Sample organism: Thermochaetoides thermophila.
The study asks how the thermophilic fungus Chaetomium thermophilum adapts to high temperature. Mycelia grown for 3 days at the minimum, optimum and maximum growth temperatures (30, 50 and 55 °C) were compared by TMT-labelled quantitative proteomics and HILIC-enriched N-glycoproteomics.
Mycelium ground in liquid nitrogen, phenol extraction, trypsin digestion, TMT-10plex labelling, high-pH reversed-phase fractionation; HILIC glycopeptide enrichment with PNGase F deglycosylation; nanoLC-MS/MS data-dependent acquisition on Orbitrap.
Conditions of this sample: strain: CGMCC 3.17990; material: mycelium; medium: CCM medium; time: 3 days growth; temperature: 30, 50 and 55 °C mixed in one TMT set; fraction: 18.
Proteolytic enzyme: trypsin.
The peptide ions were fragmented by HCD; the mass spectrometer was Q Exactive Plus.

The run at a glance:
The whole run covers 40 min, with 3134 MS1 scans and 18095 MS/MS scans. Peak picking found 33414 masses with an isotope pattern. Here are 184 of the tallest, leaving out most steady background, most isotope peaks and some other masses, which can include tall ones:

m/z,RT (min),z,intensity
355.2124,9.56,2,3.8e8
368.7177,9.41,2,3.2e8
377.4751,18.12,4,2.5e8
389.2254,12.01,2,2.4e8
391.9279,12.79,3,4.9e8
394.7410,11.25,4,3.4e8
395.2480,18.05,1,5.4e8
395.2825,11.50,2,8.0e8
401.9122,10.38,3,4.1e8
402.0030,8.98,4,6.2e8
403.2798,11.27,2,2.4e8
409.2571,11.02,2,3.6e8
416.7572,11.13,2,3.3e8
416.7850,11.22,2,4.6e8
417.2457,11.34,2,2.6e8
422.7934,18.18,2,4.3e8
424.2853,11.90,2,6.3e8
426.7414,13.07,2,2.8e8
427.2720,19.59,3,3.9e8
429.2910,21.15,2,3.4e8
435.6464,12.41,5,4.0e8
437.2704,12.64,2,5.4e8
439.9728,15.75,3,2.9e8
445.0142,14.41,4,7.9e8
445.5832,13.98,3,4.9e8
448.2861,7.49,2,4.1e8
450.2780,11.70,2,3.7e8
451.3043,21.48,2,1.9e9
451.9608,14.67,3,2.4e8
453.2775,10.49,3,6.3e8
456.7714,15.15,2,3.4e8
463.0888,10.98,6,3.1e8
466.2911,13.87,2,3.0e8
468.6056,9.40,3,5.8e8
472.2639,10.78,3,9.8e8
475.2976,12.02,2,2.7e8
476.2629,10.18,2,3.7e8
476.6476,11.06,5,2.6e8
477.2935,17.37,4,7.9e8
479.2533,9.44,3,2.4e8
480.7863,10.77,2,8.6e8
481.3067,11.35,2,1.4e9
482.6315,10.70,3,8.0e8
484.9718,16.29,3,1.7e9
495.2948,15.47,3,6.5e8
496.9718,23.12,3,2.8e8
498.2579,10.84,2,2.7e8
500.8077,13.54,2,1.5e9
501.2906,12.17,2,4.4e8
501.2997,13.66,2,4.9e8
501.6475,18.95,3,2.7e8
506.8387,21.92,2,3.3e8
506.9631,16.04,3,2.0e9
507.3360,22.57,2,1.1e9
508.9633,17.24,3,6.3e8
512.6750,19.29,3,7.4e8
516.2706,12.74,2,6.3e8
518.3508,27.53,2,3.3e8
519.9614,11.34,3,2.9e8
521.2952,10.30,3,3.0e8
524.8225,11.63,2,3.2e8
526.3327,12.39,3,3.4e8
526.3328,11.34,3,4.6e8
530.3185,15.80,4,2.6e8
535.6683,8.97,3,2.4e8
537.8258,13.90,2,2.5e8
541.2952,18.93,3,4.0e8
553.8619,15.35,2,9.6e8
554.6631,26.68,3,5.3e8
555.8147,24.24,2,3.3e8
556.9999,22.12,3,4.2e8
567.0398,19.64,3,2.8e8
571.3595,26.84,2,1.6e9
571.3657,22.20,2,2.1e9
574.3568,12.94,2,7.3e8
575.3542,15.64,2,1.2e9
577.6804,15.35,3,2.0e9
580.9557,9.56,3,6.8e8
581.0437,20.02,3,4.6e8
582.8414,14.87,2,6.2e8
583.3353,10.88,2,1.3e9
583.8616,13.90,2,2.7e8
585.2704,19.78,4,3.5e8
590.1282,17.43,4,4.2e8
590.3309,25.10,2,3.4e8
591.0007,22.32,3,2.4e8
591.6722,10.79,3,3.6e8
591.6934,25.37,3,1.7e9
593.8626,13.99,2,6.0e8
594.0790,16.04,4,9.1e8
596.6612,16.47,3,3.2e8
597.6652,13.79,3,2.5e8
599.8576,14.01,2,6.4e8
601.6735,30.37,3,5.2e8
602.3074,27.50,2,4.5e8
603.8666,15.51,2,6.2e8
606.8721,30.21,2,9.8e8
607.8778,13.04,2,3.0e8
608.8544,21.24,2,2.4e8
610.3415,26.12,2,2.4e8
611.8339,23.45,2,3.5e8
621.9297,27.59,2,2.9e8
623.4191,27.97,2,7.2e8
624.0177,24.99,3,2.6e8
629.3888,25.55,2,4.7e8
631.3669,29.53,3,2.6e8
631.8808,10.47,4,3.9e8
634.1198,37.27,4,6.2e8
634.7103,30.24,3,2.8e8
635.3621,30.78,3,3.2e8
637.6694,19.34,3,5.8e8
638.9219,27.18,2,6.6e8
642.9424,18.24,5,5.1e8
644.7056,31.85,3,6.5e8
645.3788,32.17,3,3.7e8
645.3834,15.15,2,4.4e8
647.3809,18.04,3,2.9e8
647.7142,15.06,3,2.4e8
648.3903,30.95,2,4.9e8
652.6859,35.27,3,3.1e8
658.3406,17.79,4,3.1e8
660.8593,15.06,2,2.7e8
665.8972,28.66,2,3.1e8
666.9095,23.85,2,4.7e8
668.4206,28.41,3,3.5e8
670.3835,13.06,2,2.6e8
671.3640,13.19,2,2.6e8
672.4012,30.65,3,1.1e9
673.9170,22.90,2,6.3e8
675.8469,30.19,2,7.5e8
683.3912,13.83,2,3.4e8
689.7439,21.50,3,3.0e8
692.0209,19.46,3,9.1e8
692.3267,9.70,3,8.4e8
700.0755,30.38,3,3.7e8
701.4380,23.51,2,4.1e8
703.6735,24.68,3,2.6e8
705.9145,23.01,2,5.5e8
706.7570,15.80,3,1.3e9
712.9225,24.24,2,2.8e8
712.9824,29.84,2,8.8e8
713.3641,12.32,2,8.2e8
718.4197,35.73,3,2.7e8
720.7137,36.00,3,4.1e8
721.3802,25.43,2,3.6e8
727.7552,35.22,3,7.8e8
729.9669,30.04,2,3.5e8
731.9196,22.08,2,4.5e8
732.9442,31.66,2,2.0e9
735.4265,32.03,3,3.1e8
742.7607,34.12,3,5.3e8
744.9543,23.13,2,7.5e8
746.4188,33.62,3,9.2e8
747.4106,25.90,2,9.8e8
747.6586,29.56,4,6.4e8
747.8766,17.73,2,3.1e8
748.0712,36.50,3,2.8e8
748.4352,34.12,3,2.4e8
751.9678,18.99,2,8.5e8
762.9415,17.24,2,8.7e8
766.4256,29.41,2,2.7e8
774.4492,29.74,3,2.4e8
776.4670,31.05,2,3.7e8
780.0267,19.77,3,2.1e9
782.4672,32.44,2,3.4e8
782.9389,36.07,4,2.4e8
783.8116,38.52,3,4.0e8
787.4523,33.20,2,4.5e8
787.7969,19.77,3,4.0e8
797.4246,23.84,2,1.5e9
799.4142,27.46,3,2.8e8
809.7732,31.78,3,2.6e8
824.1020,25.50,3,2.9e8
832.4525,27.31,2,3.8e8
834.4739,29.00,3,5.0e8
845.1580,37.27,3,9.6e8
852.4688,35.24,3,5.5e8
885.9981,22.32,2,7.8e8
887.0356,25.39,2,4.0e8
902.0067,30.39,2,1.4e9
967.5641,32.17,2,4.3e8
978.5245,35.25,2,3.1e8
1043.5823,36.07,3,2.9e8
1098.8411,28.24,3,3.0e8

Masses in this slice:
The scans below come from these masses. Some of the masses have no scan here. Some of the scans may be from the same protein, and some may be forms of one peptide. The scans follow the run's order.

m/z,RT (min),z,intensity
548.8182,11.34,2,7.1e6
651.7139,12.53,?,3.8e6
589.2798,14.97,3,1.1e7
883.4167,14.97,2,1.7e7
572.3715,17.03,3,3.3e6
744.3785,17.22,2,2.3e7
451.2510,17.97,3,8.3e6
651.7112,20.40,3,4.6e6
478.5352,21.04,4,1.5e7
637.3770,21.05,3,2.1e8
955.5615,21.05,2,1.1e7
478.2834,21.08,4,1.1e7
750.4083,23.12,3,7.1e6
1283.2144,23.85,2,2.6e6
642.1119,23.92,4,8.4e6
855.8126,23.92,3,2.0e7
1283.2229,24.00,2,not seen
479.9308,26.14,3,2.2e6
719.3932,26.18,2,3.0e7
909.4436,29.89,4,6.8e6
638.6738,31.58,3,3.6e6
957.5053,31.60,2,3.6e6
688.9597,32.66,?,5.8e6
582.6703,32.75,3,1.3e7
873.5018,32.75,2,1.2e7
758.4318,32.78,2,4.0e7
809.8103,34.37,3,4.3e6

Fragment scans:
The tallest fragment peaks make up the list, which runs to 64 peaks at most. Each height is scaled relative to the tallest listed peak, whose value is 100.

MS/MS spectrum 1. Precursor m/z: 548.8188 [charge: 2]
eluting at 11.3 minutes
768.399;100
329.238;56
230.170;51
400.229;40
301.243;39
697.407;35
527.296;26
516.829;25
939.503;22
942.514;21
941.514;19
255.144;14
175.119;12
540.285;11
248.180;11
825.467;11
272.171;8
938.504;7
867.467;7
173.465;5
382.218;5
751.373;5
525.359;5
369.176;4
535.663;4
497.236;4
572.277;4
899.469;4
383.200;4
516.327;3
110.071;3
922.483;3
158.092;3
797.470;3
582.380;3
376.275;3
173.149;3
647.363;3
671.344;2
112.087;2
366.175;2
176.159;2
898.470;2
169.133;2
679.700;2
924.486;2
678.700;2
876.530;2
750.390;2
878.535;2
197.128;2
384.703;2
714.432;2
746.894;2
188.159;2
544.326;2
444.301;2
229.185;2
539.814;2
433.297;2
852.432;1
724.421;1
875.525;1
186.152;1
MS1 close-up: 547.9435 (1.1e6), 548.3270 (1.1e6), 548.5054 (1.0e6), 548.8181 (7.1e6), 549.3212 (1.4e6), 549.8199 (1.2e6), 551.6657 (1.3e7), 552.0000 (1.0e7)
Peak annotations: y1 +R (175.12) | y2 +P (272.17) | y3 +Q (400.23) | y5 +GD (572.28) | y6 +V (671.34) | y7 +P (768.40) | y7^2 (384.70) | b1 +(+229.16)-V (329.24) | b3 +PV (525.36) | b4 +G (582.38) | b5 +D (697.41) | b6 +Q (825.47) | y1-NH3 (158.09) | y2-NH3 (255.14) | y3-H2O (382.22) | y3-NH3 (383.20) | y7-H2O (750.39) | y7-NH3 (751.37) | a1 (301.24) | a6 (797.47) | precursor-H2O^2 (539.81) | int(PV-CO) (169.13) | int(PV) (197.13) | int(PVGD) (369.18) | int(PVGDQ) (497.24) | immonium R-NH3 (112.09) | intact tag (230.17)
Assignment: (+229.16)-VPVGDQPR
How sure: high, 99%
Runners-up: none
Protein: Vacuolar protein sorting-associated protein 1 (CTHT_0061810, G0SFF0, Chaetomium thermophilum)

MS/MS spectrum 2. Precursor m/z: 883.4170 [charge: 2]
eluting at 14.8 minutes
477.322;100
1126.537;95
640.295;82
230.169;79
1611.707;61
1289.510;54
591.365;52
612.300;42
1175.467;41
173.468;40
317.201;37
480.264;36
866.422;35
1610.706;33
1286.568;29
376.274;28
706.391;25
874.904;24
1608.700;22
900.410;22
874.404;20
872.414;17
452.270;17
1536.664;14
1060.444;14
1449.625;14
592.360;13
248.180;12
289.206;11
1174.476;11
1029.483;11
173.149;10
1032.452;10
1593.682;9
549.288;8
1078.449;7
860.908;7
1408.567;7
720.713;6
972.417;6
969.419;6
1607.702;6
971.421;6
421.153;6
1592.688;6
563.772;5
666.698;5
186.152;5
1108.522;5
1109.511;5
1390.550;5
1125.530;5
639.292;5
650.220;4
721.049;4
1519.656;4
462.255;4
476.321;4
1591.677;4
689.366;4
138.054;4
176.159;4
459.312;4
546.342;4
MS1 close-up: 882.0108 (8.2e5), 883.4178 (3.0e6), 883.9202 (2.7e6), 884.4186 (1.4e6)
Peak annotations: y1 +K(+229.16) (376.27) | y2 +T (477.32) | y3 +N (591.37) | y4 +N(+0.98) (706.39) | y5 +C(+57.02) (866.42) | y6 +Y (1029.48) | y7 +P (1126.54) | y7^2 (563.77) | y8 +C(+57.02) (1286.57) | y9 +Y (1449.63) | b1 +(+229.16)-S (317.20) | b2 +Y (480.26) | b3 +C(+57.02) (640.30) | b5 +PY (900.41) | b6 +C(+57.02) (1060.44) | b7 +N(+0.98) (1175.47) | b8 +N (1289.51) | b9 +T (1390.55) | y2-H2O (459.31) | y4-NH3 (689.37) | y7-H2O (1108.52) | y7-NH3 (1109.51) | b2-H2O (462.26) | a1 (289.21) | a2 (452.27) | a3 (612.30) | a5 (872.41) | a6 (1032.45) | precursor-H2O^2 (874.40) | precursor-NH3^2 (874.90) | int(YC(+57.02)P) (421.15) | int(PYC(+57.02)N(+0.98)N) (650.22) | intact tag (230.17)
Assignment: (+229.16)-SYC(+57.02)PYC(+57.02)N(+0.98)NTK(+229.16)
How sure: fairly high, 90%
Runners-up: (+229.16)-SYC(+57.02)PYC(+57.02)NN(+0.98)TK(+229.16) [very low, 5%]
The site of the modification is ambiguous.
Protein: Glutaredoxin domain-containing protein (CTHT_0068860, G0SH63, Chaetomium thermophilum)

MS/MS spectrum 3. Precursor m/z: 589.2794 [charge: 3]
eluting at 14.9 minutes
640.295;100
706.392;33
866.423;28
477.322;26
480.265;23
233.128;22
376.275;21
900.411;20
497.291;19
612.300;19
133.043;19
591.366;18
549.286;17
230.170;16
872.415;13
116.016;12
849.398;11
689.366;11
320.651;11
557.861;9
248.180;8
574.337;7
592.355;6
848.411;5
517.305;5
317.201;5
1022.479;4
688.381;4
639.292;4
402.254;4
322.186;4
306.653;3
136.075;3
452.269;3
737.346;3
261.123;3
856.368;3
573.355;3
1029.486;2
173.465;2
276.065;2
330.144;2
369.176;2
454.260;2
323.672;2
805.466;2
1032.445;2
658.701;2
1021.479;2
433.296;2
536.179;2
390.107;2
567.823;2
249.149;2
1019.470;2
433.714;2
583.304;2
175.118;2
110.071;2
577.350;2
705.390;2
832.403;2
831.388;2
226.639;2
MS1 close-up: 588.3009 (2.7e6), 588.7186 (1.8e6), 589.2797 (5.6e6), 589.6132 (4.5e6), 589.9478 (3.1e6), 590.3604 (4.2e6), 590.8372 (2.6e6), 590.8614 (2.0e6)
Same neutral mass as scan 2, in a different charge state and at about the same time. Recurring here: that scan's b3, b5, y1, y2, y3, y4, y5 and y6.
Peak annotations: y1 +K(+229.16) (376.28) | y2 +T (477.32) | y3 +N (591.37) | y4 +N(+0.98) (706.39) | y5 +C(+57.02) (866.42) | y5^2 (433.71) | y6 +Y (1029.49) | b1 +(+229.16)-S (317.20) | b2 +Y (480.27) | b3 +C(+57.02) (640.30) | b4 +P (737.35) | b5 +Y (900.41) | y3-H2O (573.36) | y3-NH3 (574.34) | y4-H2O (688.38) | y4-NH3 (689.37) | y5-H2O (848.41) | y5-NH3 (849.40) | a2 (452.27) | a3 (612.30) | a5 (872.42) | int(PY-CO) (233.13) | int(PY) (261.12) | int(C(+57.02)N(+0.98)) (276.07) | int(C(+57.02)N(+0.98)N) (390.11) | int(PYC(+57.02)N(+0.98)) (536.18) | immonium C(cam) (133.04) | immonium Y (136.08) | intact tag (230.17)
Assignment: (+229.16)-SYC(+57.02)PYC(+57.02)N(+0.98)NTK(+229.16)
How sure: fairly high, 90%
Runners-up: (+229.16)-SYC(+57.02)PYC(+57.02)NN(+0.98)TK(+229.16) [very low, 5%]
The site of the modification is ambiguous.
Protein: Glutaredoxin domain-containing protein (CTHT_0068860, G0SH63, Chaetomium thermophilum)

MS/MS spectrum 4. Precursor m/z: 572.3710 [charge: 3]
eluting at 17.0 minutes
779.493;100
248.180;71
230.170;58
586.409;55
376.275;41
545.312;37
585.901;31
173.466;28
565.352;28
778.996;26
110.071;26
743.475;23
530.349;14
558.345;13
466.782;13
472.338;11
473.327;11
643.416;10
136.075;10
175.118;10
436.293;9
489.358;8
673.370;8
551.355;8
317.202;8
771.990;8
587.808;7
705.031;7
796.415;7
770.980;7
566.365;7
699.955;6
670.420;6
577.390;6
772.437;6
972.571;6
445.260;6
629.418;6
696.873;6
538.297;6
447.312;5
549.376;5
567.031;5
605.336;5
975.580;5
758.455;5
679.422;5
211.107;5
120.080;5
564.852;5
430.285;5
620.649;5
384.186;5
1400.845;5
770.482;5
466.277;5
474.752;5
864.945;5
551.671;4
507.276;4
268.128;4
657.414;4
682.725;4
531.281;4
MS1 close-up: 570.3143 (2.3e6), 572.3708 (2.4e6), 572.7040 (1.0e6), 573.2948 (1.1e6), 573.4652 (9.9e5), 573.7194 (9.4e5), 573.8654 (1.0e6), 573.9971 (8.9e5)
Peak annotations: y1 +K(+229.16) (376.28) | y2 +I (489.36) | y3 +P (586.41) | y4^2 +K(+229.16) (472.34) | y6^2 +QV (585.90) | y7^2 +D (643.42) | y8^2 +I (699.96) | b1 +(+229.16)-S (317.20) | b2 +I (430.29) | b3 +D (545.31) | b4 +Q (673.37) | b5 +V (772.44) | b6^2 +K(+229.16) (565.35) | b8^2 +PI (670.42) | y6-NH3^2 (577.39) | precursor-H2O^3 (566.37) | intact tag (230.17)
Assignment: (+229.16)-SIDQVK(+229.16)PIK(+229.16)
How sure: high, 99%
Runners-up: none
Protein: Uncharacterized protein (CTHT_0051450, G0SDE0, Chaetomium thermophilum)

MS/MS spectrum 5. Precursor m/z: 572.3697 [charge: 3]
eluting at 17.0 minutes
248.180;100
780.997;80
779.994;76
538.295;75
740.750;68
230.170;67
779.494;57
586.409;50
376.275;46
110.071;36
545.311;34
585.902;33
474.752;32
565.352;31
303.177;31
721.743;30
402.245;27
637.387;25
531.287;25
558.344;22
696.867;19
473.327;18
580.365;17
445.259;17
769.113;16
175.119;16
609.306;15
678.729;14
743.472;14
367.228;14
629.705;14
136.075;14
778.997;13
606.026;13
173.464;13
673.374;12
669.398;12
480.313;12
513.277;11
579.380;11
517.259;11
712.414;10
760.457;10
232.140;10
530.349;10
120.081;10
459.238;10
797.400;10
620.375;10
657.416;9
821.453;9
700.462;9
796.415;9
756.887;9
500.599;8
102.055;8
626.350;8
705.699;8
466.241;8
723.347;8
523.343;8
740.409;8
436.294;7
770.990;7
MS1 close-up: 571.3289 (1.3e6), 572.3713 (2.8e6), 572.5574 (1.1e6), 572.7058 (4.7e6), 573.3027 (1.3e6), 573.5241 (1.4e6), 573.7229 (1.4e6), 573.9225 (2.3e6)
The same precursor as scan 4 and at about the same time. Shared peaks include scan 4's b3, b4, b6^2, y1, y3 and y6^2.
Peak annotations: y1 +K(+229.16) (376.28) | y3 +PI (586.41) | y6^2 +QVK(+229.16) (585.90) | b3 +(+229.16)-SID (545.31) | b4 +Q (673.37) | b6^2 +VK(+229.16) (565.35) | intact tag (230.17)
Assignment: (+229.16)-SIDQVK(+229.16)PIK(+229.16)
How sure: fairly high, 90%
Runners-up: none
Protein: Uncharacterized protein (CTHT_0051450, G0SDE0, Chaetomium thermophilum)

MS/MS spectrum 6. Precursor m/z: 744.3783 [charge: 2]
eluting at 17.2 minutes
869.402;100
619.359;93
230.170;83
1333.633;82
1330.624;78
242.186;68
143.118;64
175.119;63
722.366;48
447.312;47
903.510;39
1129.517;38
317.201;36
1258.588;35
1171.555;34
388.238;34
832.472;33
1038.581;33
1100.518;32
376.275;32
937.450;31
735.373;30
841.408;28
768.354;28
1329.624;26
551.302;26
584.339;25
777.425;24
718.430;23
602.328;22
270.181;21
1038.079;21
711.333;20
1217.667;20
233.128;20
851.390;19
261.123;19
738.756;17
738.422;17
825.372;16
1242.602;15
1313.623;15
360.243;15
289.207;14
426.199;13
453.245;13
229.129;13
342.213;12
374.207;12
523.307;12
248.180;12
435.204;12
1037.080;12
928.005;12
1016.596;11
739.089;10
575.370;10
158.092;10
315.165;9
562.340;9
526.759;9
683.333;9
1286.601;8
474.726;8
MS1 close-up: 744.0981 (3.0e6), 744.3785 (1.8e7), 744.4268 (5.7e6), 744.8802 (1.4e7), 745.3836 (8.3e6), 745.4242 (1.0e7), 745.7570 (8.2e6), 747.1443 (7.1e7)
Peak annotations: y1 +R (175.12) | y5 (619.36) | y7 +GT (777.43) | y8 +C(+57.02) (937.45) | y9 +Y (1100.52) | y10 +A (1171.56) | b1 +(+229.16)-S (317.20) | b2 +A (388.24) | b3 +Y (551.30) | b4 +C(+57.02) (711.33) | b5 +G (768.35) | b6 +T (869.40) | b8 +PY (1129.52) | b9 +L (1242.60) | y1-NH3 (158.09) | y2-NH3 (229.13) | y3-NH3 (342.21) | y5-NH3 (602.33) | b6-H2O (851.39) | a1 (289.21) | a2 (360.24) | a3 (523.31) | a4 (683.33) | a6 (841.41) | precursor-H2O^2 (735.37) | int(PY-CO) (233.13) | int(PY) (261.12) | int(PYL) (374.21) | intact tag (230.17)
Assignment: (+229.16)-SAYC(+57.02)GTPYLAR
How sure: high, 99%
Runners-up: none
Protein: Vacuolar protein sorting-associated protein 1 (CTHT_0061810, G0SFF0, Chaetomium thermophilum)

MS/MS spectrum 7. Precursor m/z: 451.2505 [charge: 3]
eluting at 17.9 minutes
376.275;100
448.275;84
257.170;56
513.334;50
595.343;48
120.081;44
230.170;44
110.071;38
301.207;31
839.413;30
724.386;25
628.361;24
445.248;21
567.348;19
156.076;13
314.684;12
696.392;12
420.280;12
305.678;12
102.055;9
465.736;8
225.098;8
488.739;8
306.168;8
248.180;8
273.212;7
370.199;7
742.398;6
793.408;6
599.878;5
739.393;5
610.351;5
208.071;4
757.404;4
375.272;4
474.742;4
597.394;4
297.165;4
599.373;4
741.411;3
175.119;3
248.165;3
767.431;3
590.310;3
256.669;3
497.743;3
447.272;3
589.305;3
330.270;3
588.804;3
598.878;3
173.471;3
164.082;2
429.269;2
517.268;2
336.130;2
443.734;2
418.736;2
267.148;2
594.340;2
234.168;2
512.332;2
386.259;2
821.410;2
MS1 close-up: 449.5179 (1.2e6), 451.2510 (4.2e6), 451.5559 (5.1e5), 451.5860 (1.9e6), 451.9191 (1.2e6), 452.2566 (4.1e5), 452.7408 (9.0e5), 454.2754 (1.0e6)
Peak annotations: y1 +K(+229.16) (376.28) | y2 +H (513.33) | y2^2 (257.17) | y3 +N(+0.98) (628.36) | y3^2 (314.68) | y4 +E (757.40) | b1 +(+229.16)-A (301.21) | b2 +F (448.28) | b3 +F (595.34) | b4 +E (724.39) | b5 +N(+0.98) (839.41) | b6^2 +H (488.74) | y3-H2O (610.35) | y3-NH3^2 (306.17) | y4-H2O (739.39) | y4-H2O^2 (370.20) | y5-H2O^2 (443.73) | y6-H2O^2 (517.27) | a1 (273.21) | a2 (420.28) | a3 (567.35) | a4 (696.39) | precursor-H2O^3 (445.25) | immonium E (102.06) | immonium H (110.07) | immonium F (120.08) | intact tag (230.17)
Assignment: (+229.16)-AFFEN(+0.98)HK(+229.16)
How sure: high, 99%
Runners-up: none
Protein: Vacuolar protein sorting-associated protein 1 (CTHT_0061810, G0SFF0, Chaetomium thermophilum)

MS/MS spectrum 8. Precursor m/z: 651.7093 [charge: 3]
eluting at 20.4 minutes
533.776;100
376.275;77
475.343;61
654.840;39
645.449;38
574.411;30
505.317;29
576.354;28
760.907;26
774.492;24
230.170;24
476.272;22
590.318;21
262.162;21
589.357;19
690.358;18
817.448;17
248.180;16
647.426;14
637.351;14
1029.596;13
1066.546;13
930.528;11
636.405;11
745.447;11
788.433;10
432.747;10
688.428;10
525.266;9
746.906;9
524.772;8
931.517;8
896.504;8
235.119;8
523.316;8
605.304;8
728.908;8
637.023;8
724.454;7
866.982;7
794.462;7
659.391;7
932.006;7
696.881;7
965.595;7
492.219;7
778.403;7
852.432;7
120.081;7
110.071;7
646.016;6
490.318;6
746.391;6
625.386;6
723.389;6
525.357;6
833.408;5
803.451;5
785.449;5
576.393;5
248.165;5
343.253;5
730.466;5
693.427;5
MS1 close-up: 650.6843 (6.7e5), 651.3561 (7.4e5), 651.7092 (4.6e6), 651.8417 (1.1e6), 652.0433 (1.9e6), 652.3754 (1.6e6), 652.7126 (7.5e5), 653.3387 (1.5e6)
Peak annotations: y1 +K(+229.16) (376.28) | y2 +V (475.34) | y3 +V (574.41) | y4 +A (645.45) | y5 +E (774.49) | b2 +(+229.16)-VH(+57.02) (523.32) | b2^2 (262.16) | b3 +I (636.41) | b4 +G (693.43) | b6^2 +GN (432.75) | b8 +SD (1066.55) | b8^2 (533.78) | b9^2 +L (590.32) | b10^2 +E (654.84) | b11^2 +A (690.36) | b8-H2O^2 (524.77) | b8-NH3^2 (525.27) | immonium H (110.07) | intact tag (230.17)
Assignment: (+229.16)-VH(+57.02)IGGNSDLEAVVK(+229.16)
How sure: medium, 75%
Runners-up: none
Protein: Glutaredoxin domain-containing protein (CTHT_0068860, G0SH63, Chaetomium thermophilum), if the peptide is right

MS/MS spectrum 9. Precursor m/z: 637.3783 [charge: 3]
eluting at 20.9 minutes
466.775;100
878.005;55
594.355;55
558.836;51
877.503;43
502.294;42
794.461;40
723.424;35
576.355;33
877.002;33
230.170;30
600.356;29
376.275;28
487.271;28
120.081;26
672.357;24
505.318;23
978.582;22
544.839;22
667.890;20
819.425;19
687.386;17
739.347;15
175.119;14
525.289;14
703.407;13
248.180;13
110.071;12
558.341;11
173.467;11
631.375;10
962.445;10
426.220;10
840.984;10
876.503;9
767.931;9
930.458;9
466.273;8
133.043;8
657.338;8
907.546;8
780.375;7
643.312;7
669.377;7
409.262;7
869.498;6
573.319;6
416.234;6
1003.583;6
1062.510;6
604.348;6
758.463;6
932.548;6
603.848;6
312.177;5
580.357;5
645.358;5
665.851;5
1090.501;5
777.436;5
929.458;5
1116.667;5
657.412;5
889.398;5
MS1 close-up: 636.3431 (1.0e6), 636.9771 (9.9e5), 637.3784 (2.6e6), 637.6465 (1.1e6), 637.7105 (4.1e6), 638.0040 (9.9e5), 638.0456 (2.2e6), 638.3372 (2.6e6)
Peak annotations: y1 +K(+229.16) (376.28) | y2 +E (505.32) | y3 +A (576.36) | y4 +F (723.42) | y5 +A (794.46) | y6 +I (907.55) | y7 +A (978.58) | b3^2 +(+229.16)-TK(+229.16)E (409.26) | b4 +D (932.55) | b4^2 (466.78) | b5 +A (1003.58) | b5^2 (502.29) | b6 +I (1116.67) | b6^2 (558.84) | b7^2 +A (594.36) | b8^2 +F (667.89) | b9^2 +A (703.41) | b10^2 +E (767.93) | y3-H2O (558.34) | y5-NH3 (777.44) | precursor-H2O^3 (631.38) | immonium F (120.08) | intact tag (230.17)
Assignment: (+229.16)-TK(+229.16)EDAIAFAEK(+229.16)
How sure: high, 99%
Runners-up: none
Protein: NADH dehydrogenase [ubiquinone] iron-sulfur protein 4, mitochondrial (CTHT_0039340, G0S3Y7, Chaetomium thermophilum)
Likely co-fragmented peptide: (+229.16)-AGSIVTIEMHAQPGDR (3+, m/z 637.67): y1 (175.12) | y6 (643.31) | b5 (657.41) | b6 (758.46) | y7 (780.38)

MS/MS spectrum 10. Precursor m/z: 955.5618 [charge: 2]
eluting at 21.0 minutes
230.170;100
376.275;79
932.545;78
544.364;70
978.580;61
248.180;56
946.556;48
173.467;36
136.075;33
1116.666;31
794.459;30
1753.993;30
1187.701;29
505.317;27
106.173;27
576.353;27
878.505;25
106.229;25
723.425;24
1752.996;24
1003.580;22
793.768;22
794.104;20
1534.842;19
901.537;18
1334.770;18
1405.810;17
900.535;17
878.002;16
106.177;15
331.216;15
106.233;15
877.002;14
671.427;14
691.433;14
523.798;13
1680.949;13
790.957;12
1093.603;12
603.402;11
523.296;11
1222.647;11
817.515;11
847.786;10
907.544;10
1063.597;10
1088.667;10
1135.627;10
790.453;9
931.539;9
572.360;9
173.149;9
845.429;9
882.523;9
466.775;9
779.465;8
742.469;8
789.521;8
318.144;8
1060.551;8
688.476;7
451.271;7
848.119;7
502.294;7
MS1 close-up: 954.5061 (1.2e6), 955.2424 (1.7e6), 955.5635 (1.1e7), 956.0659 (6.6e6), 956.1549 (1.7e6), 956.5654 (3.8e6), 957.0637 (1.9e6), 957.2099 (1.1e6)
The same neutral mass as scan 9, in a different charge state and at about the same time. Recurring here: that scan's b6, y1, y2, y3, y4, y5, y6 and y7.
Peak annotations: y1 +K(+229.16) (376.28) | y2 +E (505.32) | y3 +A (576.35) | y4 +F (723.43) | y5 +A (794.46) | y6 +I (907.54) | y7 +A (978.58) | y8 +D (1093.60) | y9 +E (1222.65) | y10^2 +K(+229.16) (790.45) | b1 +(+229.16)-T (331.22) | b2 +K(+229.16) (688.48) | b3 +E (817.52) | b4 +D (932.55) | b5 +A (1003.58) | b5^2 (502.29) | b6 +I (1116.67) | b7 +A (1187.70) | b8 +F (1334.77) | b9 +A (1405.81) | b10 +E (1534.84) | a3 (789.52) | a6 (1088.67) | precursor-H2O^2 (946.56) | intact tag (230.17) | y10^2 iso1 (790.96)
Assignment: (+229.16)-TK(+229.16)EDAIAFAEK(+229.16)
How sure: high, 99%
Runners-up: none
Protein: NADH dehydrogenase [ubiquinone] iron-sulfur protein 4, mitochondrial (CTHT_0039340, G0S3Y7, Chaetomium thermophilum)

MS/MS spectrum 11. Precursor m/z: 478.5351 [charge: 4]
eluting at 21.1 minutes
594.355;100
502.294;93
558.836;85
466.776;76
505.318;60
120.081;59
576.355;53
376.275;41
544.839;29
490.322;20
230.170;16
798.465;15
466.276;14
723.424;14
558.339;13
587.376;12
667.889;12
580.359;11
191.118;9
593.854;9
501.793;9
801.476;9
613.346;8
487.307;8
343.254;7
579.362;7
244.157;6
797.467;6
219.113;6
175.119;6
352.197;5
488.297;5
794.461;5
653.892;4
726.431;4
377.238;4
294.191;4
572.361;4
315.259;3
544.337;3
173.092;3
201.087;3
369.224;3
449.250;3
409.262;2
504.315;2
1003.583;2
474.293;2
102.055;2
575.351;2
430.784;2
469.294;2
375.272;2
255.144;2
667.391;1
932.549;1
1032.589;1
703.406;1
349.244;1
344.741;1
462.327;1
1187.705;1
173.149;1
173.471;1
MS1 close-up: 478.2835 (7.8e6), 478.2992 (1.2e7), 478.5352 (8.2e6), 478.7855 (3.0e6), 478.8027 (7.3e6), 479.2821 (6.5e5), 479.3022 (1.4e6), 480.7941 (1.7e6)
Peak annotations: y1 +K(+229.16) (376.28) | y2 +E (505.32) | y3 +A (576.36) | y4 +F (723.42) | y5 +A (794.46) | b2^2 +(+229.16)-TK(+229.16) (344.74) | b3^2 +E (409.26) | b4 +D (932.55) | b4^2 (466.78) | b5 +A (1003.58) | b5^2 (502.29) | b6^2 +I (558.84) | b7 +A (1187.71) | b7^2 (594.36) | b8^2 +F (667.89) | b9^2 +A (703.41) | y2-H2O (487.31) | y2-H2O^2 (244.16) | y3-H2O (558.34) | int(AE-CO) (173.09) | int(AF-CO) (191.12) | int(AE) (201.09) | int(AF) (219.11) | immonium E (102.06) | immonium F (120.08) | intact tag (230.17)
Assignment: (+229.16)-TK(+229.16)EDAIAFAEK(+229.16) with an M+1 precursor
How sure: high, 99%
Runners-up: none
Protein: NADH dehydrogenase [ubiquinone] iron-sulfur protein 4, mitochondrial (CTHT_0039340, G0S3Y7, Chaetomium thermophilum)

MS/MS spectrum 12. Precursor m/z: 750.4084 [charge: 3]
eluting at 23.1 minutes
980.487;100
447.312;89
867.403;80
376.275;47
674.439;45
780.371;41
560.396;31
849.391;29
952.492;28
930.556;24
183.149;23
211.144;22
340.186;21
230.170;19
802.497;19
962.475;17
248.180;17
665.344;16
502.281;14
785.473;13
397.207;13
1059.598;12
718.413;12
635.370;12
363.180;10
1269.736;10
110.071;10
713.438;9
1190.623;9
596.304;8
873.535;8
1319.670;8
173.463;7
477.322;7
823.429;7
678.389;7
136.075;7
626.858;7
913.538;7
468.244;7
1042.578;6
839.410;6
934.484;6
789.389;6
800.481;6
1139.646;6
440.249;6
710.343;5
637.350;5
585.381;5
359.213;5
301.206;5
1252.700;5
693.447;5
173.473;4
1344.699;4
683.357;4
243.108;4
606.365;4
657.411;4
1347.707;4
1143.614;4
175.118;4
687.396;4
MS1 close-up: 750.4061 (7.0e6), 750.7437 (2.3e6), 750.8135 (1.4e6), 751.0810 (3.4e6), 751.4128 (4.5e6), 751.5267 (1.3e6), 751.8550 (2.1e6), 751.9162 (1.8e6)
Peak annotations: y1 +K(+229.16) (376.28) | y2 +A (447.31) | y3 +L (560.40) | y4 +N (674.44) | y5 +Q (802.50) | y6 +A (873.54) | y7 +G (930.56) | y8 +E (1059.60) | y10 +PL (1269.74) | y10^2 (635.37) | b1 +(+229.16)-A (301.21) | b3 +SN (502.28) | b4 +Y (665.34) | b5 +N(+0.98) (780.37) | b6 +S (867.40) | b7 +I (980.49) | b9 +PL (1190.62) | b10 +E (1319.67) | y4-NH3 (657.41) | y5-NH3 (785.47) | y8-NH3 (1042.58) | y10-NH3 (1252.70) | y10-NH3^2 (626.86) | b6-H2O (849.39) | b7-H2O (962.48) | a4 (637.35) | a6 (839.41) | a7 (952.49) | int(IP-CO) (183.15) | int(IP) (211.14) | int(QN) (243.11) | int(PLE) (340.19) | int(PLEG) (397.21) | int(PLEGA) (468.24) | int(PLEGAQ) (596.30) | immonium Y (136.08) | intact tag (230.17)
Assignment: (+229.16)-ASNYN(+0.98)SIPLEGAQNLAK(+229.16)
How sure: high, 99%
Runners-up: none
Protein: phosphoserine transaminase (CTHT_0028130, G0S7H2, Chaetomium thermophilum)

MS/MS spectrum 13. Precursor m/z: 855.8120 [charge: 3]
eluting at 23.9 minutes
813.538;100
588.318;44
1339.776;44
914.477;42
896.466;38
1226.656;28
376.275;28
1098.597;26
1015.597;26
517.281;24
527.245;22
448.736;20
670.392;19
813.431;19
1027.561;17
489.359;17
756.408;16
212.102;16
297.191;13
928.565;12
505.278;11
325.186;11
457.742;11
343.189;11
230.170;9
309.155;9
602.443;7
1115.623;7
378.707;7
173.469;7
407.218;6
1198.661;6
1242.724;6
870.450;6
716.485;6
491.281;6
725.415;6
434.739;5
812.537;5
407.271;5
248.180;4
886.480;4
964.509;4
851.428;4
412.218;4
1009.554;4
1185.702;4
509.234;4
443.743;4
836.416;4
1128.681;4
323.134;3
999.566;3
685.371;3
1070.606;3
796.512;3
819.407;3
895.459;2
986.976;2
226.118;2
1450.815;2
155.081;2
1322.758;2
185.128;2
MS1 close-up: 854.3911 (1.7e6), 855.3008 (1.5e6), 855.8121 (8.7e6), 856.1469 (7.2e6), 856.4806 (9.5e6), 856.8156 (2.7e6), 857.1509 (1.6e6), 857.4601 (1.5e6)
Peak annotations: y1 +K(+229.16) (376.28) | y2 +I (489.36) | y3 +L (602.44) | y4 +N (716.49) | y5 +P (813.54) | y5^2 (407.27) | y6 +D (928.57) | y7 +S (1015.60) | y8 +I (1128.68) | y9 +G (1185.70) | y10 +G (1242.72) | y11 +P (1339.78) | y11^2 (670.39) | b3 +(+229.16)-TAD (517.28) | b4 +A (588.32) | b5 +P (685.37) | b6 +A (756.41) | b7 +G (813.43) | b8 +T (914.48) | b9 +L (1027.56) | b10 +A (1098.60) | b11 +Q (1226.66) | y5-NH3 (796.51) | y11-NH3 (1322.76) | y12-NH3 (1450.82) | y12-H2O^2 (725.42) | b8-H2O (896.47) | b9-H2O (1009.55) | a8 (886.48) | a9 (999.57) | a10 (1070.61) | a11 (1198.66) | int(PG) (155.08) | int(LA) (185.13) | int(PN) (212.10) | int(QP) (226.12) | int(PNL) (325.19) | int(PGGIS) (412.22) | int(PGGISD) (527.25) | intact tag (230.17)
Assignment: (+229.16)-TADAPAGTLAQPGGISDPNLIK(+229.16)
How sure: high, 99%
Runners-up: none
Protein: Vacuolar protein sorting-associated protein 1 (CTHT_0061810, G0SFF0, Chaetomium thermophilum)

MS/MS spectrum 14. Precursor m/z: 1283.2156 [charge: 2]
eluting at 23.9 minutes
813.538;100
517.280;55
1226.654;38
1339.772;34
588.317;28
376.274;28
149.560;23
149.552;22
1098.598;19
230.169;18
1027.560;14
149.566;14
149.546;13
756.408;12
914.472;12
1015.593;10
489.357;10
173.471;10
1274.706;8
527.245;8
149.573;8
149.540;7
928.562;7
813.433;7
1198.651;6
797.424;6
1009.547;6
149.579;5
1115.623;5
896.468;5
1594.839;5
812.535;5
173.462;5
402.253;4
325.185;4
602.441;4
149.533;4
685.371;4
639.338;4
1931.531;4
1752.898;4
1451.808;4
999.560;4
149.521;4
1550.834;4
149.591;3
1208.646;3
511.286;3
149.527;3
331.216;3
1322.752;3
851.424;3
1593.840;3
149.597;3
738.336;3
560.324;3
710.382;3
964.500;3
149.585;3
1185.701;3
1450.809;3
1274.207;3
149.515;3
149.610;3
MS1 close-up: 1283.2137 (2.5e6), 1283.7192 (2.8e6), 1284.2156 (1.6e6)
Same neutral mass as scan 13, in a different charge state and at about the same time. Shared peaks include scan 13's y1, y2, y3, y5, y6, y7, y9 and y11.
Peak annotations: y1 +K(+229.16) (376.27) | y2 +I (489.36) | y3 +L (602.44) | y5 +PN (813.54) | y6 +D (928.56) | y7 +S (1015.59) | y9 +GI (1185.70) | y11 +PG (1339.77) | b1 +(+229.16)-T (331.22) | b2 +A (402.25) | b3 +D (517.28) | b4 +A (588.32) | b5 +P (685.37) | b6 +A (756.41) | b7 +G (813.43) | b8 +T (914.47) | b9 +L (1027.56) | b10 +A (1098.60) | b11 +Q (1226.65) | b15 (1550.83) | b17 +SD (1752.90) | y11-NH3 (1322.75) | y12-NH3 (1450.81) | b8-H2O (896.47) | b9-H2O (1009.55) | b11-H2O (1208.65) | a4 (560.32) | a9 (999.56) | a11 (1198.65) | precursor-H2O^2 (1274.21) | precursor-NH3^2 (1274.71) | int(PNL) (325.19) | int(PAGTLA) (511.29) | int(PGGISD) (527.25) | intact tag (230.17) | y12-NH3 iso1 (1451.81)
Assignment: (+229.16)-TADAPAGTLAQPGGISDPNLIK(+229.16)
How sure: high, 99%
Runners-up: none
Protein: Vacuolar protein sorting-associated protein 1 (CTHT_0061810, G0SFF0, Chaetomium thermophilum)

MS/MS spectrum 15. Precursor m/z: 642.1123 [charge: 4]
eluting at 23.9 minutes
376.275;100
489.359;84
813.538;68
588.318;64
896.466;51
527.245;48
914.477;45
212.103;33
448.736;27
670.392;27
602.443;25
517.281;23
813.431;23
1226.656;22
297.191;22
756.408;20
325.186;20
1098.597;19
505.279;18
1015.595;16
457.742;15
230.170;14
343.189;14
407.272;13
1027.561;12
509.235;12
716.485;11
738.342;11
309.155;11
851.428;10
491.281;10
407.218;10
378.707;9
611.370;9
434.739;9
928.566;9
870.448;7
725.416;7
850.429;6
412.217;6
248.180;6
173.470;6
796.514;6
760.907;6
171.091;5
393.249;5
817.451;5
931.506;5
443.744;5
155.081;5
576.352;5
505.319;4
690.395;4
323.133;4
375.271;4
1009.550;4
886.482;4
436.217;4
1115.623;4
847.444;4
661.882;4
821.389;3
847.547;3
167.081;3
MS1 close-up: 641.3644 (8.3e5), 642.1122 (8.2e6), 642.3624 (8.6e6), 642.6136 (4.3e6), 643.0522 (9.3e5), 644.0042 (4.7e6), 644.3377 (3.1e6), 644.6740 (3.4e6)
The same neutral mass as scan 14, in a different charge state and at about the same time. Recurring here: scan 14's b10, b11, y1, y2, y3, y5, y6 and y7.
Peak annotations: y1 +K(+229.16) (376.28) | y2 +I (489.36) | y3 +L (602.44) | y4 +N (716.49) | y5 +P (813.54) | y5^2 (407.27) | y6 +D (928.57) | y7 +S (1015.60) | y11^2 (670.39) | b3 +(+229.16)-TAD (517.28) | b4 +A (588.32) | b6 +PA (756.41) | b7 +G (813.43) | b8 +T (914.48) | b9 +L (1027.56) | b10 +A (1098.60) | b11 +Q (1226.66) | y5-NH3 (796.51) | y11-NH3^2 (661.88) | y12-H2O^2 (725.42) | b8-H2O (896.47) | b9-H2O (1009.55) | a8 (886.48) | int(PG) (155.08) | int(PN) (212.10) | int(PNL) (325.19) | int(PGGIS) (412.22) | int(PGGISD) (527.25) | intact tag (230.17)
Assignment: (+229.16)-TADAPAGTLAQPGGISDPNLIK(+229.16)
How sure: high, 99%
Runners-up: none
Protein: Vacuolar protein sorting-associated protein 1 (CTHT_0061810, G0SFF0, Chaetomium thermophilum)

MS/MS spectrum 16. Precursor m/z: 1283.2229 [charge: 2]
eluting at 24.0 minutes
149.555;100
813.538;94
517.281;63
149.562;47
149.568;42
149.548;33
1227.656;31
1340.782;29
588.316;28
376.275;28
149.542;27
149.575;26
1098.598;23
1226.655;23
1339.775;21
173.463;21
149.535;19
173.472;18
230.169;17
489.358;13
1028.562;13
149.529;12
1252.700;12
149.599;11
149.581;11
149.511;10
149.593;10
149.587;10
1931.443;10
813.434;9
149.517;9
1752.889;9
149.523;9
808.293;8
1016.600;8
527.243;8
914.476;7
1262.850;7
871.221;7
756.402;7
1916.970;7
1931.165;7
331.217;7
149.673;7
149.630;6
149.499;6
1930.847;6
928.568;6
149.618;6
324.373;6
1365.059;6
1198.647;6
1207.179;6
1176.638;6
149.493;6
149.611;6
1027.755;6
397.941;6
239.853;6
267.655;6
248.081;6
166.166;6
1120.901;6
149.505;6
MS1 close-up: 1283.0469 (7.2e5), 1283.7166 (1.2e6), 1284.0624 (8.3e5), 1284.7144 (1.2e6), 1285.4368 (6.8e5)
The same neutral mass as scan 15, at another charge and at about the same time. The peaks in common include that scan's b7, b8, b10, b11, y1, y2, y5 and y6.
Peak annotations: y1 +K(+229.16) (376.28) | y2 +I (489.36) | y5 +PNL (813.54) | y6 +D (928.57) | y11 (1339.78) | b1 +(+229.16)-T (331.22) | b3 +AD (517.28) | b4 +A (588.32) | b6 +PA (756.40) | b7 +G (813.43) | b8 +T (914.48) | b10 +LA (1098.60) | b11 +Q (1226.66) | b17 (1752.89) | int(PGGISD) (527.24) | intact tag (230.17) | b11 iso1 (1227.66) | y11 iso1 (1340.78)
Assignment: (+229.16)-TADAPAGTLAQPGGISDPNLIK(+229.16)
How sure: fairly high, 90%
Runners-up: none
Protein: Vacuolar protein sorting-associated protein 1 (CTHT_0061810, G0SFF0, Chaetomium thermophilum)

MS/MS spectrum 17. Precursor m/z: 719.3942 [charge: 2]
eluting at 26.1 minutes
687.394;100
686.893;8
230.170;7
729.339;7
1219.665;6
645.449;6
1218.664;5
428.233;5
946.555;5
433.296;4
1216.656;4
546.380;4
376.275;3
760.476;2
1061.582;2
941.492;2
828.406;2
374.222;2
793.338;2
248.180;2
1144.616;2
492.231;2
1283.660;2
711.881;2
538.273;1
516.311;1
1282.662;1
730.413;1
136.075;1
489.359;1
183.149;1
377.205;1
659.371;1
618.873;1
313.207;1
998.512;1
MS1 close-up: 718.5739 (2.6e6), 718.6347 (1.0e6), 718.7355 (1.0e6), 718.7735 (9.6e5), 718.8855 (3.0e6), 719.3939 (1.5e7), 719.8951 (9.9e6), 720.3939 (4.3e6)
Peak annotations: y1 +K(+229.16) (376.28) | y2 +G (433.30) | y3 +L (546.38) | y4 +V (645.45) | y5 +D (760.48) | y6 +W (946.56) | y7 +D (1061.58) | b1 +(+229.16)-M(+15.99) (377.21) | b2 +D (492.23) | b4 +WD (793.34) | b2-CH4SO (428.23) | b4-CH4SO (729.34) | b5-CH4SO (828.41) | b6-CH4SO (941.49) | b7-CH4SO (998.51) | precursor-CH4SO^2 (687.39) | intact tag (230.17)
Assignment: (+229.16)-M(+15.99)DWDVLGK(+229.16)
How sure: high, 99%
Runners-up: none
Protein: NADH dehydrogenase [ubiquinone] iron-sulfur protein 4, mitochondrial (CTHT_0039340, G0S3Y7, Chaetomium thermophilum)

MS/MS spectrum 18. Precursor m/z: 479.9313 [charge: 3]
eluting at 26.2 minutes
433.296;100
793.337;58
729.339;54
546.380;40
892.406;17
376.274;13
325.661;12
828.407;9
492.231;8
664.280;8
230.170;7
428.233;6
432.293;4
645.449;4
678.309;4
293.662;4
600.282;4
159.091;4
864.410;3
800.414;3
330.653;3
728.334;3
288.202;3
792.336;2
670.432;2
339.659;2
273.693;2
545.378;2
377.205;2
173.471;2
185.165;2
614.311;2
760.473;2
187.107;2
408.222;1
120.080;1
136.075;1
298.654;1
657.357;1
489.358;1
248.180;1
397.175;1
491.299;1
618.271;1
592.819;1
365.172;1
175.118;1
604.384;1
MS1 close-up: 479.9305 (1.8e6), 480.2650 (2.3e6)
Same neutral mass as scan 17, at another charge and at about the same time. Recurring here: that scan's b1, b2, b4, y1, y2, y3, y4 and y5.
Peak annotations: y1 +K(+229.16) (376.27) | y2 +G (433.30) | y3 +L (546.38) | y3^2 (273.69) | y4 +V (645.45) | y5 +D (760.47) | b1 +(+229.16)-M(+15.99) (377.21) | b2 +D (492.23) | b3 +W (678.31) | b4 +D (793.34) | b5 +V (892.41) | b2-CH4SO (428.23) | b3-CH4SO (614.31) | b4-CH4SO (729.34) | b5-CH4SO (828.41) | a5 (864.41) | immonium W (159.09) | intact tag (230.17)
Assignment: (+229.16)-M(+15.99)DWDVLGK(+229.16)
How sure: high, 99%
Runners-up: none
Protein: NADH dehydrogenase [ubiquinone] iron-sulfur protein 4, mitochondrial (CTHT_0039340, G0S3Y7, Chaetomium thermophilum)

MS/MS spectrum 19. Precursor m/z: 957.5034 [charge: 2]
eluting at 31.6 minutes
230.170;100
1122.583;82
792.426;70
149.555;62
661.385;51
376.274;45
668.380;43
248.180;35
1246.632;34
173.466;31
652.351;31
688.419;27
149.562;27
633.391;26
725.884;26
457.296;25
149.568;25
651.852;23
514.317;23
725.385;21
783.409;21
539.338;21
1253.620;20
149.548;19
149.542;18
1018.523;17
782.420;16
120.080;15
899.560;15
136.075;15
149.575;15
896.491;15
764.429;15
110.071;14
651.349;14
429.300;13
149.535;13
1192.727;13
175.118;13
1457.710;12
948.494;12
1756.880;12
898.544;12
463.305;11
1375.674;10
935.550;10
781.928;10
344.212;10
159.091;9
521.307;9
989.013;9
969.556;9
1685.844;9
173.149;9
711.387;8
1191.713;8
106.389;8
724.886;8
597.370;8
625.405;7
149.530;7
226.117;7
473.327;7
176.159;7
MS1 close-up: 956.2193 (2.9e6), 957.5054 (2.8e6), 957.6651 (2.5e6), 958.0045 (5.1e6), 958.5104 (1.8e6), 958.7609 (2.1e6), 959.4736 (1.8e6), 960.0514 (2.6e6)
Peak annotations: y1 +K(+229.16) (376.27) | y2 +Y (539.34) | y3 +E (668.38) | y4 +D (783.41) | y5 +L (896.49) | y7 +PE (1122.58) | y8 +M (1253.62) | y10 +GF (1457.71) | b2 +(+229.16)-GG (344.21) | b3 +L (457.30) | b4 +G (514.32) | b5 +F (661.39) | b6 +M (792.43) | b8 +PE (1018.52) | b10 +LD (1246.63) | b11 +E (1375.67) | y3-NH3 (651.35) | a3 (429.30) | a5 (633.39) | a6 (764.43) | precursor-H2O^2 (948.49) | immonium F (120.08) | immonium Y (136.08) | intact tag (230.17)
Assignment: (+229.16)-GGLGFMPELDEYK(+229.16)
How sure: high, 99%
Runners-up: none
Protein: Succinate dehydrogenase assembly factor 2, mitochondrial (CTHT_0051880, G0SDI2, Chaetomium thermophilum)

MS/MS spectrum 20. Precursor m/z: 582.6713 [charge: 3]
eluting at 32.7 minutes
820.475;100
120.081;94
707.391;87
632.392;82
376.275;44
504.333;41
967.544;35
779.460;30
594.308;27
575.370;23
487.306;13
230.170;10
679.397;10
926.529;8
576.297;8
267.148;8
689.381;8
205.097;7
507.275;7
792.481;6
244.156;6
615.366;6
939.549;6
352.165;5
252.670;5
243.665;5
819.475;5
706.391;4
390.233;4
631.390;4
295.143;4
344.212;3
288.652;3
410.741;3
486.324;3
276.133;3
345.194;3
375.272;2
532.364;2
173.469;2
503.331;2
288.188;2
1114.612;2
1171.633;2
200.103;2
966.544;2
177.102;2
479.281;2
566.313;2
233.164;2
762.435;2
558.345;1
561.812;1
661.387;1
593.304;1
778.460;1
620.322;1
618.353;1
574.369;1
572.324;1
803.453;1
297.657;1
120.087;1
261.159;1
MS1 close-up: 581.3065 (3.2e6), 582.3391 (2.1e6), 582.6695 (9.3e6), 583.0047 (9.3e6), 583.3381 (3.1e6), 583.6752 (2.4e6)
Peak annotations: y1 +K(+229.16) (376.28) | y2 +Q (504.33) | y2^2 (252.67) | y3 +A (575.37) | y3^2 (288.19) | y4 +G (632.39) | y5 +F (779.46) | y5^2 (390.23) | y6 +F (926.53) | b1 +(+229.16)-N (344.21) | b2 +Y (507.28) | b3 +S (594.31) | b4 +L (707.39) | b5 +L (820.48) | b6 +F (967.54) | b7 +F (1114.61) | b8 +G (1171.63) | y2-H2O (486.32) | y2-NH3 (487.31) | y2-NH3^2 (244.16) | y3-NH3 (558.35) | y4-NH3 (615.37) | y5-NH3 (762.44) | b3-H2O (576.30) | b4-H2O (689.38) | b5-NH3 (803.45) | a2 (479.28) | a3 (566.31) | a4 (679.40) | a5 (792.48) | a6 (939.55) | int(FG-CO) (177.10) | int(AQ) (200.10) | int(FG) (205.10) | int(LF-CO) (233.16) | int(LF) (261.16) | int(FF-CO) (267.15) | int(FGA) (276.13) | int(FF) (295.14) | int(FFG) (352.17) | immonium F (120.08) | intact tag (230.17)
Assignment: (+229.16)-NYSLLFFGAQK(+229.16)
How sure: high, 99%
Runners-up: none
Protein: phosphoserine transaminase (CTHT_0028130, G0S7H2, Chaetomium thermophilum)

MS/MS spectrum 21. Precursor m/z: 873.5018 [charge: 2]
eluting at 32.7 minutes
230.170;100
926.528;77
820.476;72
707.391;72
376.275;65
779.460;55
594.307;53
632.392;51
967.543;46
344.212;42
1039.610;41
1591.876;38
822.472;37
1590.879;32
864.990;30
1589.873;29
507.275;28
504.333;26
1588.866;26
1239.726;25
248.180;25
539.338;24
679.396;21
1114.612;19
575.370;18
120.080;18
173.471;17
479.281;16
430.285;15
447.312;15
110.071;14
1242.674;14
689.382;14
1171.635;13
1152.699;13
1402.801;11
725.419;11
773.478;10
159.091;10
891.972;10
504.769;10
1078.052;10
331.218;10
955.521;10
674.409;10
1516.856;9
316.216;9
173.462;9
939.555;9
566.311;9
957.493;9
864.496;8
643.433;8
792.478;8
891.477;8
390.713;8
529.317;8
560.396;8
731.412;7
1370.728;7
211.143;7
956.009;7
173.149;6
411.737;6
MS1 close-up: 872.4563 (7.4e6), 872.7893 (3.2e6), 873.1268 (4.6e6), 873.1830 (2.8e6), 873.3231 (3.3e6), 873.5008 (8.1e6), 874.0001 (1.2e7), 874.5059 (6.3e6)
Same neutral mass as scan 20, in a different charge state and at about the same time. The peaks in common include scan 20's b7, b8, y1, y2, y3, y4, y5 and y6.
Peak annotations: y1 +K(+229.16) (376.28) | y2 +Q (504.33) | y3 +A (575.37) | y4 +G (632.39) | y5 +F (779.46) | y6 +F (926.53) | y7 +L (1039.61) | y8 +L (1152.70) | y9 +S (1239.73) | y10 +Y (1402.80) | b1 +(+229.16)-N (344.21) | b2 +Y (507.28) | b3 +S (594.31) | b4 +L (707.39) | b5 +L (820.48) | b6 +F (967.54) | b7 +F (1114.61) | b8 +G (1171.64) | b9 +A (1242.67) | b10 +Q (1370.73) | b4-H2O (689.38) | a1 (316.22) | a2 (479.28) | a3 (566.31) | a4 (679.40) | a5 (792.48) | a6 (939.56) | precursor-H2O^2 (864.50) | precursor-NH3^2 (864.99) | immonium F (120.08) | intact tag (230.17)
Assignment: (+229.16)-NYSLLFFGAQK(+229.16)
How sure: high, 99%
Runners-up: none
Protein: phosphoserine transaminase (CTHT_0028130, G0S7H2, Chaetomium thermophilum)

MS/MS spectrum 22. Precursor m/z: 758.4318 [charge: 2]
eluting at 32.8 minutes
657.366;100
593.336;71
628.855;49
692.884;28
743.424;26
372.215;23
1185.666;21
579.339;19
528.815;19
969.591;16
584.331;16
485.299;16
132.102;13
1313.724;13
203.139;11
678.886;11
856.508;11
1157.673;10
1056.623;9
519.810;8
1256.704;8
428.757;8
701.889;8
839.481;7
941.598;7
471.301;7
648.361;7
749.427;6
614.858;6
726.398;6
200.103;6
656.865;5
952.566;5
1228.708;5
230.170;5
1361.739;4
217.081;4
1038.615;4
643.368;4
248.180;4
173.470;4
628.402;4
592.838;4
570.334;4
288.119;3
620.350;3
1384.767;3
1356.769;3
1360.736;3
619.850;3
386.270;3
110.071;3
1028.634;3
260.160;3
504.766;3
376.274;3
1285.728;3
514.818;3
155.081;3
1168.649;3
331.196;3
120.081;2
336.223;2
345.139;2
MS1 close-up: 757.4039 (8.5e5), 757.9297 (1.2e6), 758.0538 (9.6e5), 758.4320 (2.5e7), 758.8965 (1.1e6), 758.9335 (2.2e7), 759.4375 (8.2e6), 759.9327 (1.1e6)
Peak annotations: y1 +L (132.10) | y2 +A (203.14) | y3 +G (260.16) | y4 +A (331.20) | b1 +(+229.16)-R (386.27) | b3 +IE (628.40) | b4 +D (743.42) | b5 +L (856.51) | b6 +L (969.59) | b6^2 (485.30) | b7 +S (1056.62) | b7^2 (528.82) | b8 +E (1185.67) | b8^2 (593.34) | b9 +A (1256.70) | b9^2 (628.86) | b10 +G (1313.72) | b10^2 (657.37) | b11 +A (1384.77) | b11^2 (692.88) | b4-NH3 (726.40) | b5-NH3 (839.48) | b6-NH3 (952.57) | b7-H2O (1038.62) | b7-H2O^2 (519.81) | b8-NH3 (1168.65) | b8-H2O^2 (584.33) | b9-H2O^2 (619.85) | b10-H2O^2 (648.36) | a6 (941.60) | a7 (1028.63) | a8 (1157.67) | a9 (1228.71) | a10 (1285.73) | a11 (1356.77) | precursor-H2O^2 (749.43) | int(AGA) (200.10) | int(SE) (217.08) | int(SEA) (288.12) | int(SEAG) (345.14) | intact tag (230.17) | b9-H2O^2 iso1 (620.35)
Assignment: (+229.16)-RIEDLLSEAGAL
How sure: high, 99%
Runners-up: none
Protein: Glutaredoxin domain-containing protein (CTHT_0068860, G0SH63, Chaetomium thermophilum)

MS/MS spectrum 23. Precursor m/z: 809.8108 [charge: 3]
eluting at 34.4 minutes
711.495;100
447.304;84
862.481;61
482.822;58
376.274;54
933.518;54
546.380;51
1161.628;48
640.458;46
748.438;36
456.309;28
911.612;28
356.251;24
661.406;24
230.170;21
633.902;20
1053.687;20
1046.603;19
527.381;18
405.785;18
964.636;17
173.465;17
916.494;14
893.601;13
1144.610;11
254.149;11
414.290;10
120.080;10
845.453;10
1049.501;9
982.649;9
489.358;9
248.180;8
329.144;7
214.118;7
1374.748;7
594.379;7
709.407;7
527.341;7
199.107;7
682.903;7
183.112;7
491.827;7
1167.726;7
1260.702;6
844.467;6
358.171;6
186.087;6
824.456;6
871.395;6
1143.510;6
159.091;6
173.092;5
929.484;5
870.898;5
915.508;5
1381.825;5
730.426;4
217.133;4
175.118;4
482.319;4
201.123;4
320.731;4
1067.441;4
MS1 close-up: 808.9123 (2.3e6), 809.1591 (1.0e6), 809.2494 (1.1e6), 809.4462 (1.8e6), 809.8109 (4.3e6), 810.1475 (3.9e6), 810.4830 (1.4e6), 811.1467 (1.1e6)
Peak annotations: y1 +K(+229.16) (376.27) | y2 +L (489.36) | y3 +G (546.38) | y4 +D (661.41) | y5 +S (748.44) | y6 +N (862.48) | y7 +A (933.52) | y8 +L (1046.60) | y9 +D (1161.63) | y10 +V (1260.70) | y11 +N (1374.75) | b2 +(+229.16)-AI (414.29) | b4 +IL (640.46) | b5 +A (711.50) | b7 +VT (911.61) | b8 +A (982.65) | b9 +A (1053.69) | b10 +N (1167.73) | b12 +VD (1381.83) | y5-H2O (730.43) | y6-H2O (844.47) | y6-NH3 (845.45) | y7-H2O (915.51) | y7-NH3 (916.49) | y9-NH3 (1144.61) | b7-H2O (893.60) | b8-H2O (964.64) | int(TA) (173.09) | int(VT-H2O) (183.11) | int(AN) (186.09) | int(VT) (201.12) | int(NV) (214.12) | int(NVD) (329.14) | int(TAAN) (358.17) | intact tag (230.17)
Assignment: (+229.16)-AIILAVTAANVDLANSDGLK(+229.16)
How sure: high, 99%
Runners-up: none
Protein: Vacuolar protein sorting-associated protein 1 (CTHT_0061810, G0SFF0, Chaetomium thermophilum)

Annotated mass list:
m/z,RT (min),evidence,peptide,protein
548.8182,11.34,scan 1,(+229.16)-VPVGDQPR,Vacuolar protein sorting-associated protein 1 (G0SFF0)
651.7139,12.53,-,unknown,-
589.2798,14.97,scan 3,(+229.16)-SYC(+57.02)PYC(+57.02)N(+0.98)NTK(+229.16) (site uncertain),Glutaredoxin domain-containing protein (G0SH63)
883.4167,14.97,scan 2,(+229.16)-SYC(+57.02)PYC(+57.02)N(+0.98)NTK(+229.16) (site uncertain),Glutaredoxin domain-containing protein (G0SH63)
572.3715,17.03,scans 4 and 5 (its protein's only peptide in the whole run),(+229.16)-SIDQVK(+229.16)PIK(+229.16),Uncharacterized protein (G0SDE0) (rests on one peptide)
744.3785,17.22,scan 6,(+229.16)-SAYC(+57.02)GTPYLAR,Vacuolar protein sorting-associated protein 1 (G0SFF0)
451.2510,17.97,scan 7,(+229.16)-AFFEN(+0.98)HK(+229.16),Vacuolar protein sorting-associated protein 1 (G0SFF0)
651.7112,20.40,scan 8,(+229.16)-VH(+57.02)IGGNSDLEAVVK(+229.16) (uncertain),"Glutaredoxin domain-containing protein (G0SH63), if the peptide is right"
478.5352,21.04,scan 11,(+229.16)-TK(+229.16)EDAIAFAEK(+229.16) with an M+1 precursor,"NADH dehydrogenase [ubiquinone] iron-sulfur protein 4, mitochondrial (G0S3Y7)"
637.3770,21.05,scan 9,(+229.16)-TK(+229.16)EDAIAFAEK(+229.16),"NADH dehydrogenase [ubiquinone] iron-sulfur protein 4, mitochondrial (G0S3Y7)"
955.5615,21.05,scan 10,(+229.16)-TK(+229.16)EDAIAFAEK(+229.16),"NADH dehydrogenase [ubiquinone] iron-sulfur protein 4, mitochondrial (G0S3Y7)"
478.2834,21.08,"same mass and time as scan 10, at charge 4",(+229.16)-TK(+229.16)EDAIAFAEK(+229.16),"NADH dehydrogenase [ubiquinone] iron-sulfur protein 4, mitochondrial (G0S3Y7)"
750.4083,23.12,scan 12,(+229.16)-ASNYN(+0.98)SIPLEGAQNLAK(+229.16),phosphoserine transaminase (G0S7H2)
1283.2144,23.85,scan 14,(+229.16)-TADAPAGTLAQPGGISDPNLIK(+229.16),Vacuolar protein sorting-associated protein 1 (G0SFF0)
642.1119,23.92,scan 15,(+229.16)-TADAPAGTLAQPGGISDPNLIK(+229.16),Vacuolar protein sorting-associated protein 1 (G0SFF0)
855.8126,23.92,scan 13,(+229.16)-TADAPAGTLAQPGGISDPNLIK(+229.16),Vacuolar protein sorting-associated protein 1 (G0SFF0)
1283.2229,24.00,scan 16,(+229.16)-TADAPAGTLAQPGGISDPNLIK(+229.16),Vacuolar protein sorting-associated protein 1 (G0SFF0)
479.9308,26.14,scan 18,(+229.16)-M(+15.99)DWDVLGK(+229.16),"NADH dehydrogenase [ubiquinone] iron-sulfur protein 4, mitochondrial (G0S3Y7)"
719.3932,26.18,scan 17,(+229.16)-M(+15.99)DWDVLGK(+229.16),"NADH dehydrogenase [ubiquinone] iron-sulfur protein 4, mitochondrial (G0S3Y7)"
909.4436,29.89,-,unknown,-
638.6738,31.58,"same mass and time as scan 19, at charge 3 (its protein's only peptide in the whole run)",(+229.16)-GGLGFMPELDEYK(+229.16),"Succinate dehydrogenase assembly factor 2, mitochondrial (G0SDI2) (rests on one peptide)"
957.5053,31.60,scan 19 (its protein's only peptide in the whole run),(+229.16)-GGLGFMPELDEYK(+229.16),"Succinate dehydrogenase assembly factor 2, mitochondrial (G0SDI2) (rests on one peptide)"
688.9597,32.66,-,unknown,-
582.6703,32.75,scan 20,(+229.16)-NYSLLFFGAQK(+229.16),phosphoserine transaminase (G0S7H2)
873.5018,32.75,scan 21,(+229.16)-NYSLLFFGAQK(+229.16),phosphoserine transaminase (G0S7H2)
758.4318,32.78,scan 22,(+229.16)-RIEDLLSEAGAL,Glutaredoxin domain-containing protein (G0SH63)
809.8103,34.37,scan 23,(+229.16)-AIILAVTAANVDLANSDGLK(+229.16),Vacuolar protein sorting-associated protein 1 (G0SFF0)

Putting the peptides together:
- Scans 1, 6, 7, 13, 14, 15, 16 and 23: 5 peptides of Vacuolar protein sorting-associated protein 1 (CTHT_0061810, G0SFF0, Chaetomium thermophilum). These scans cover residues 2-23, 177-184, 203-222, 291-297 and 303-313 of its 698 residues.
- Scans 2, 3 and 22: 2 peptides of Glutaredoxin domain-containing protein (CTHT_0068860, G0SH63, Chaetomium thermophilum). These scans cover residues 23-32 and 97-108 of its 108 residues. Scan 8 may belong here too.
- Scans 9, 10, 11, 17 and 18: 2 peptides of NADH dehydrogenase [ubiquinone] iron-sulfur protein 4, mitochondrial (CTHT_0039340, G0S3Y7, Chaetomium thermophilum). These scans cover residues 129-136 and 163-173 of its 210 residues.
- Scans 12, 20 and 21: 2 peptides of phosphoserine transaminase (CTHT_0028130, G0S7H2, Chaetomium thermophilum). These scans cover residues 235-245 and 403-419 of its 427 residues.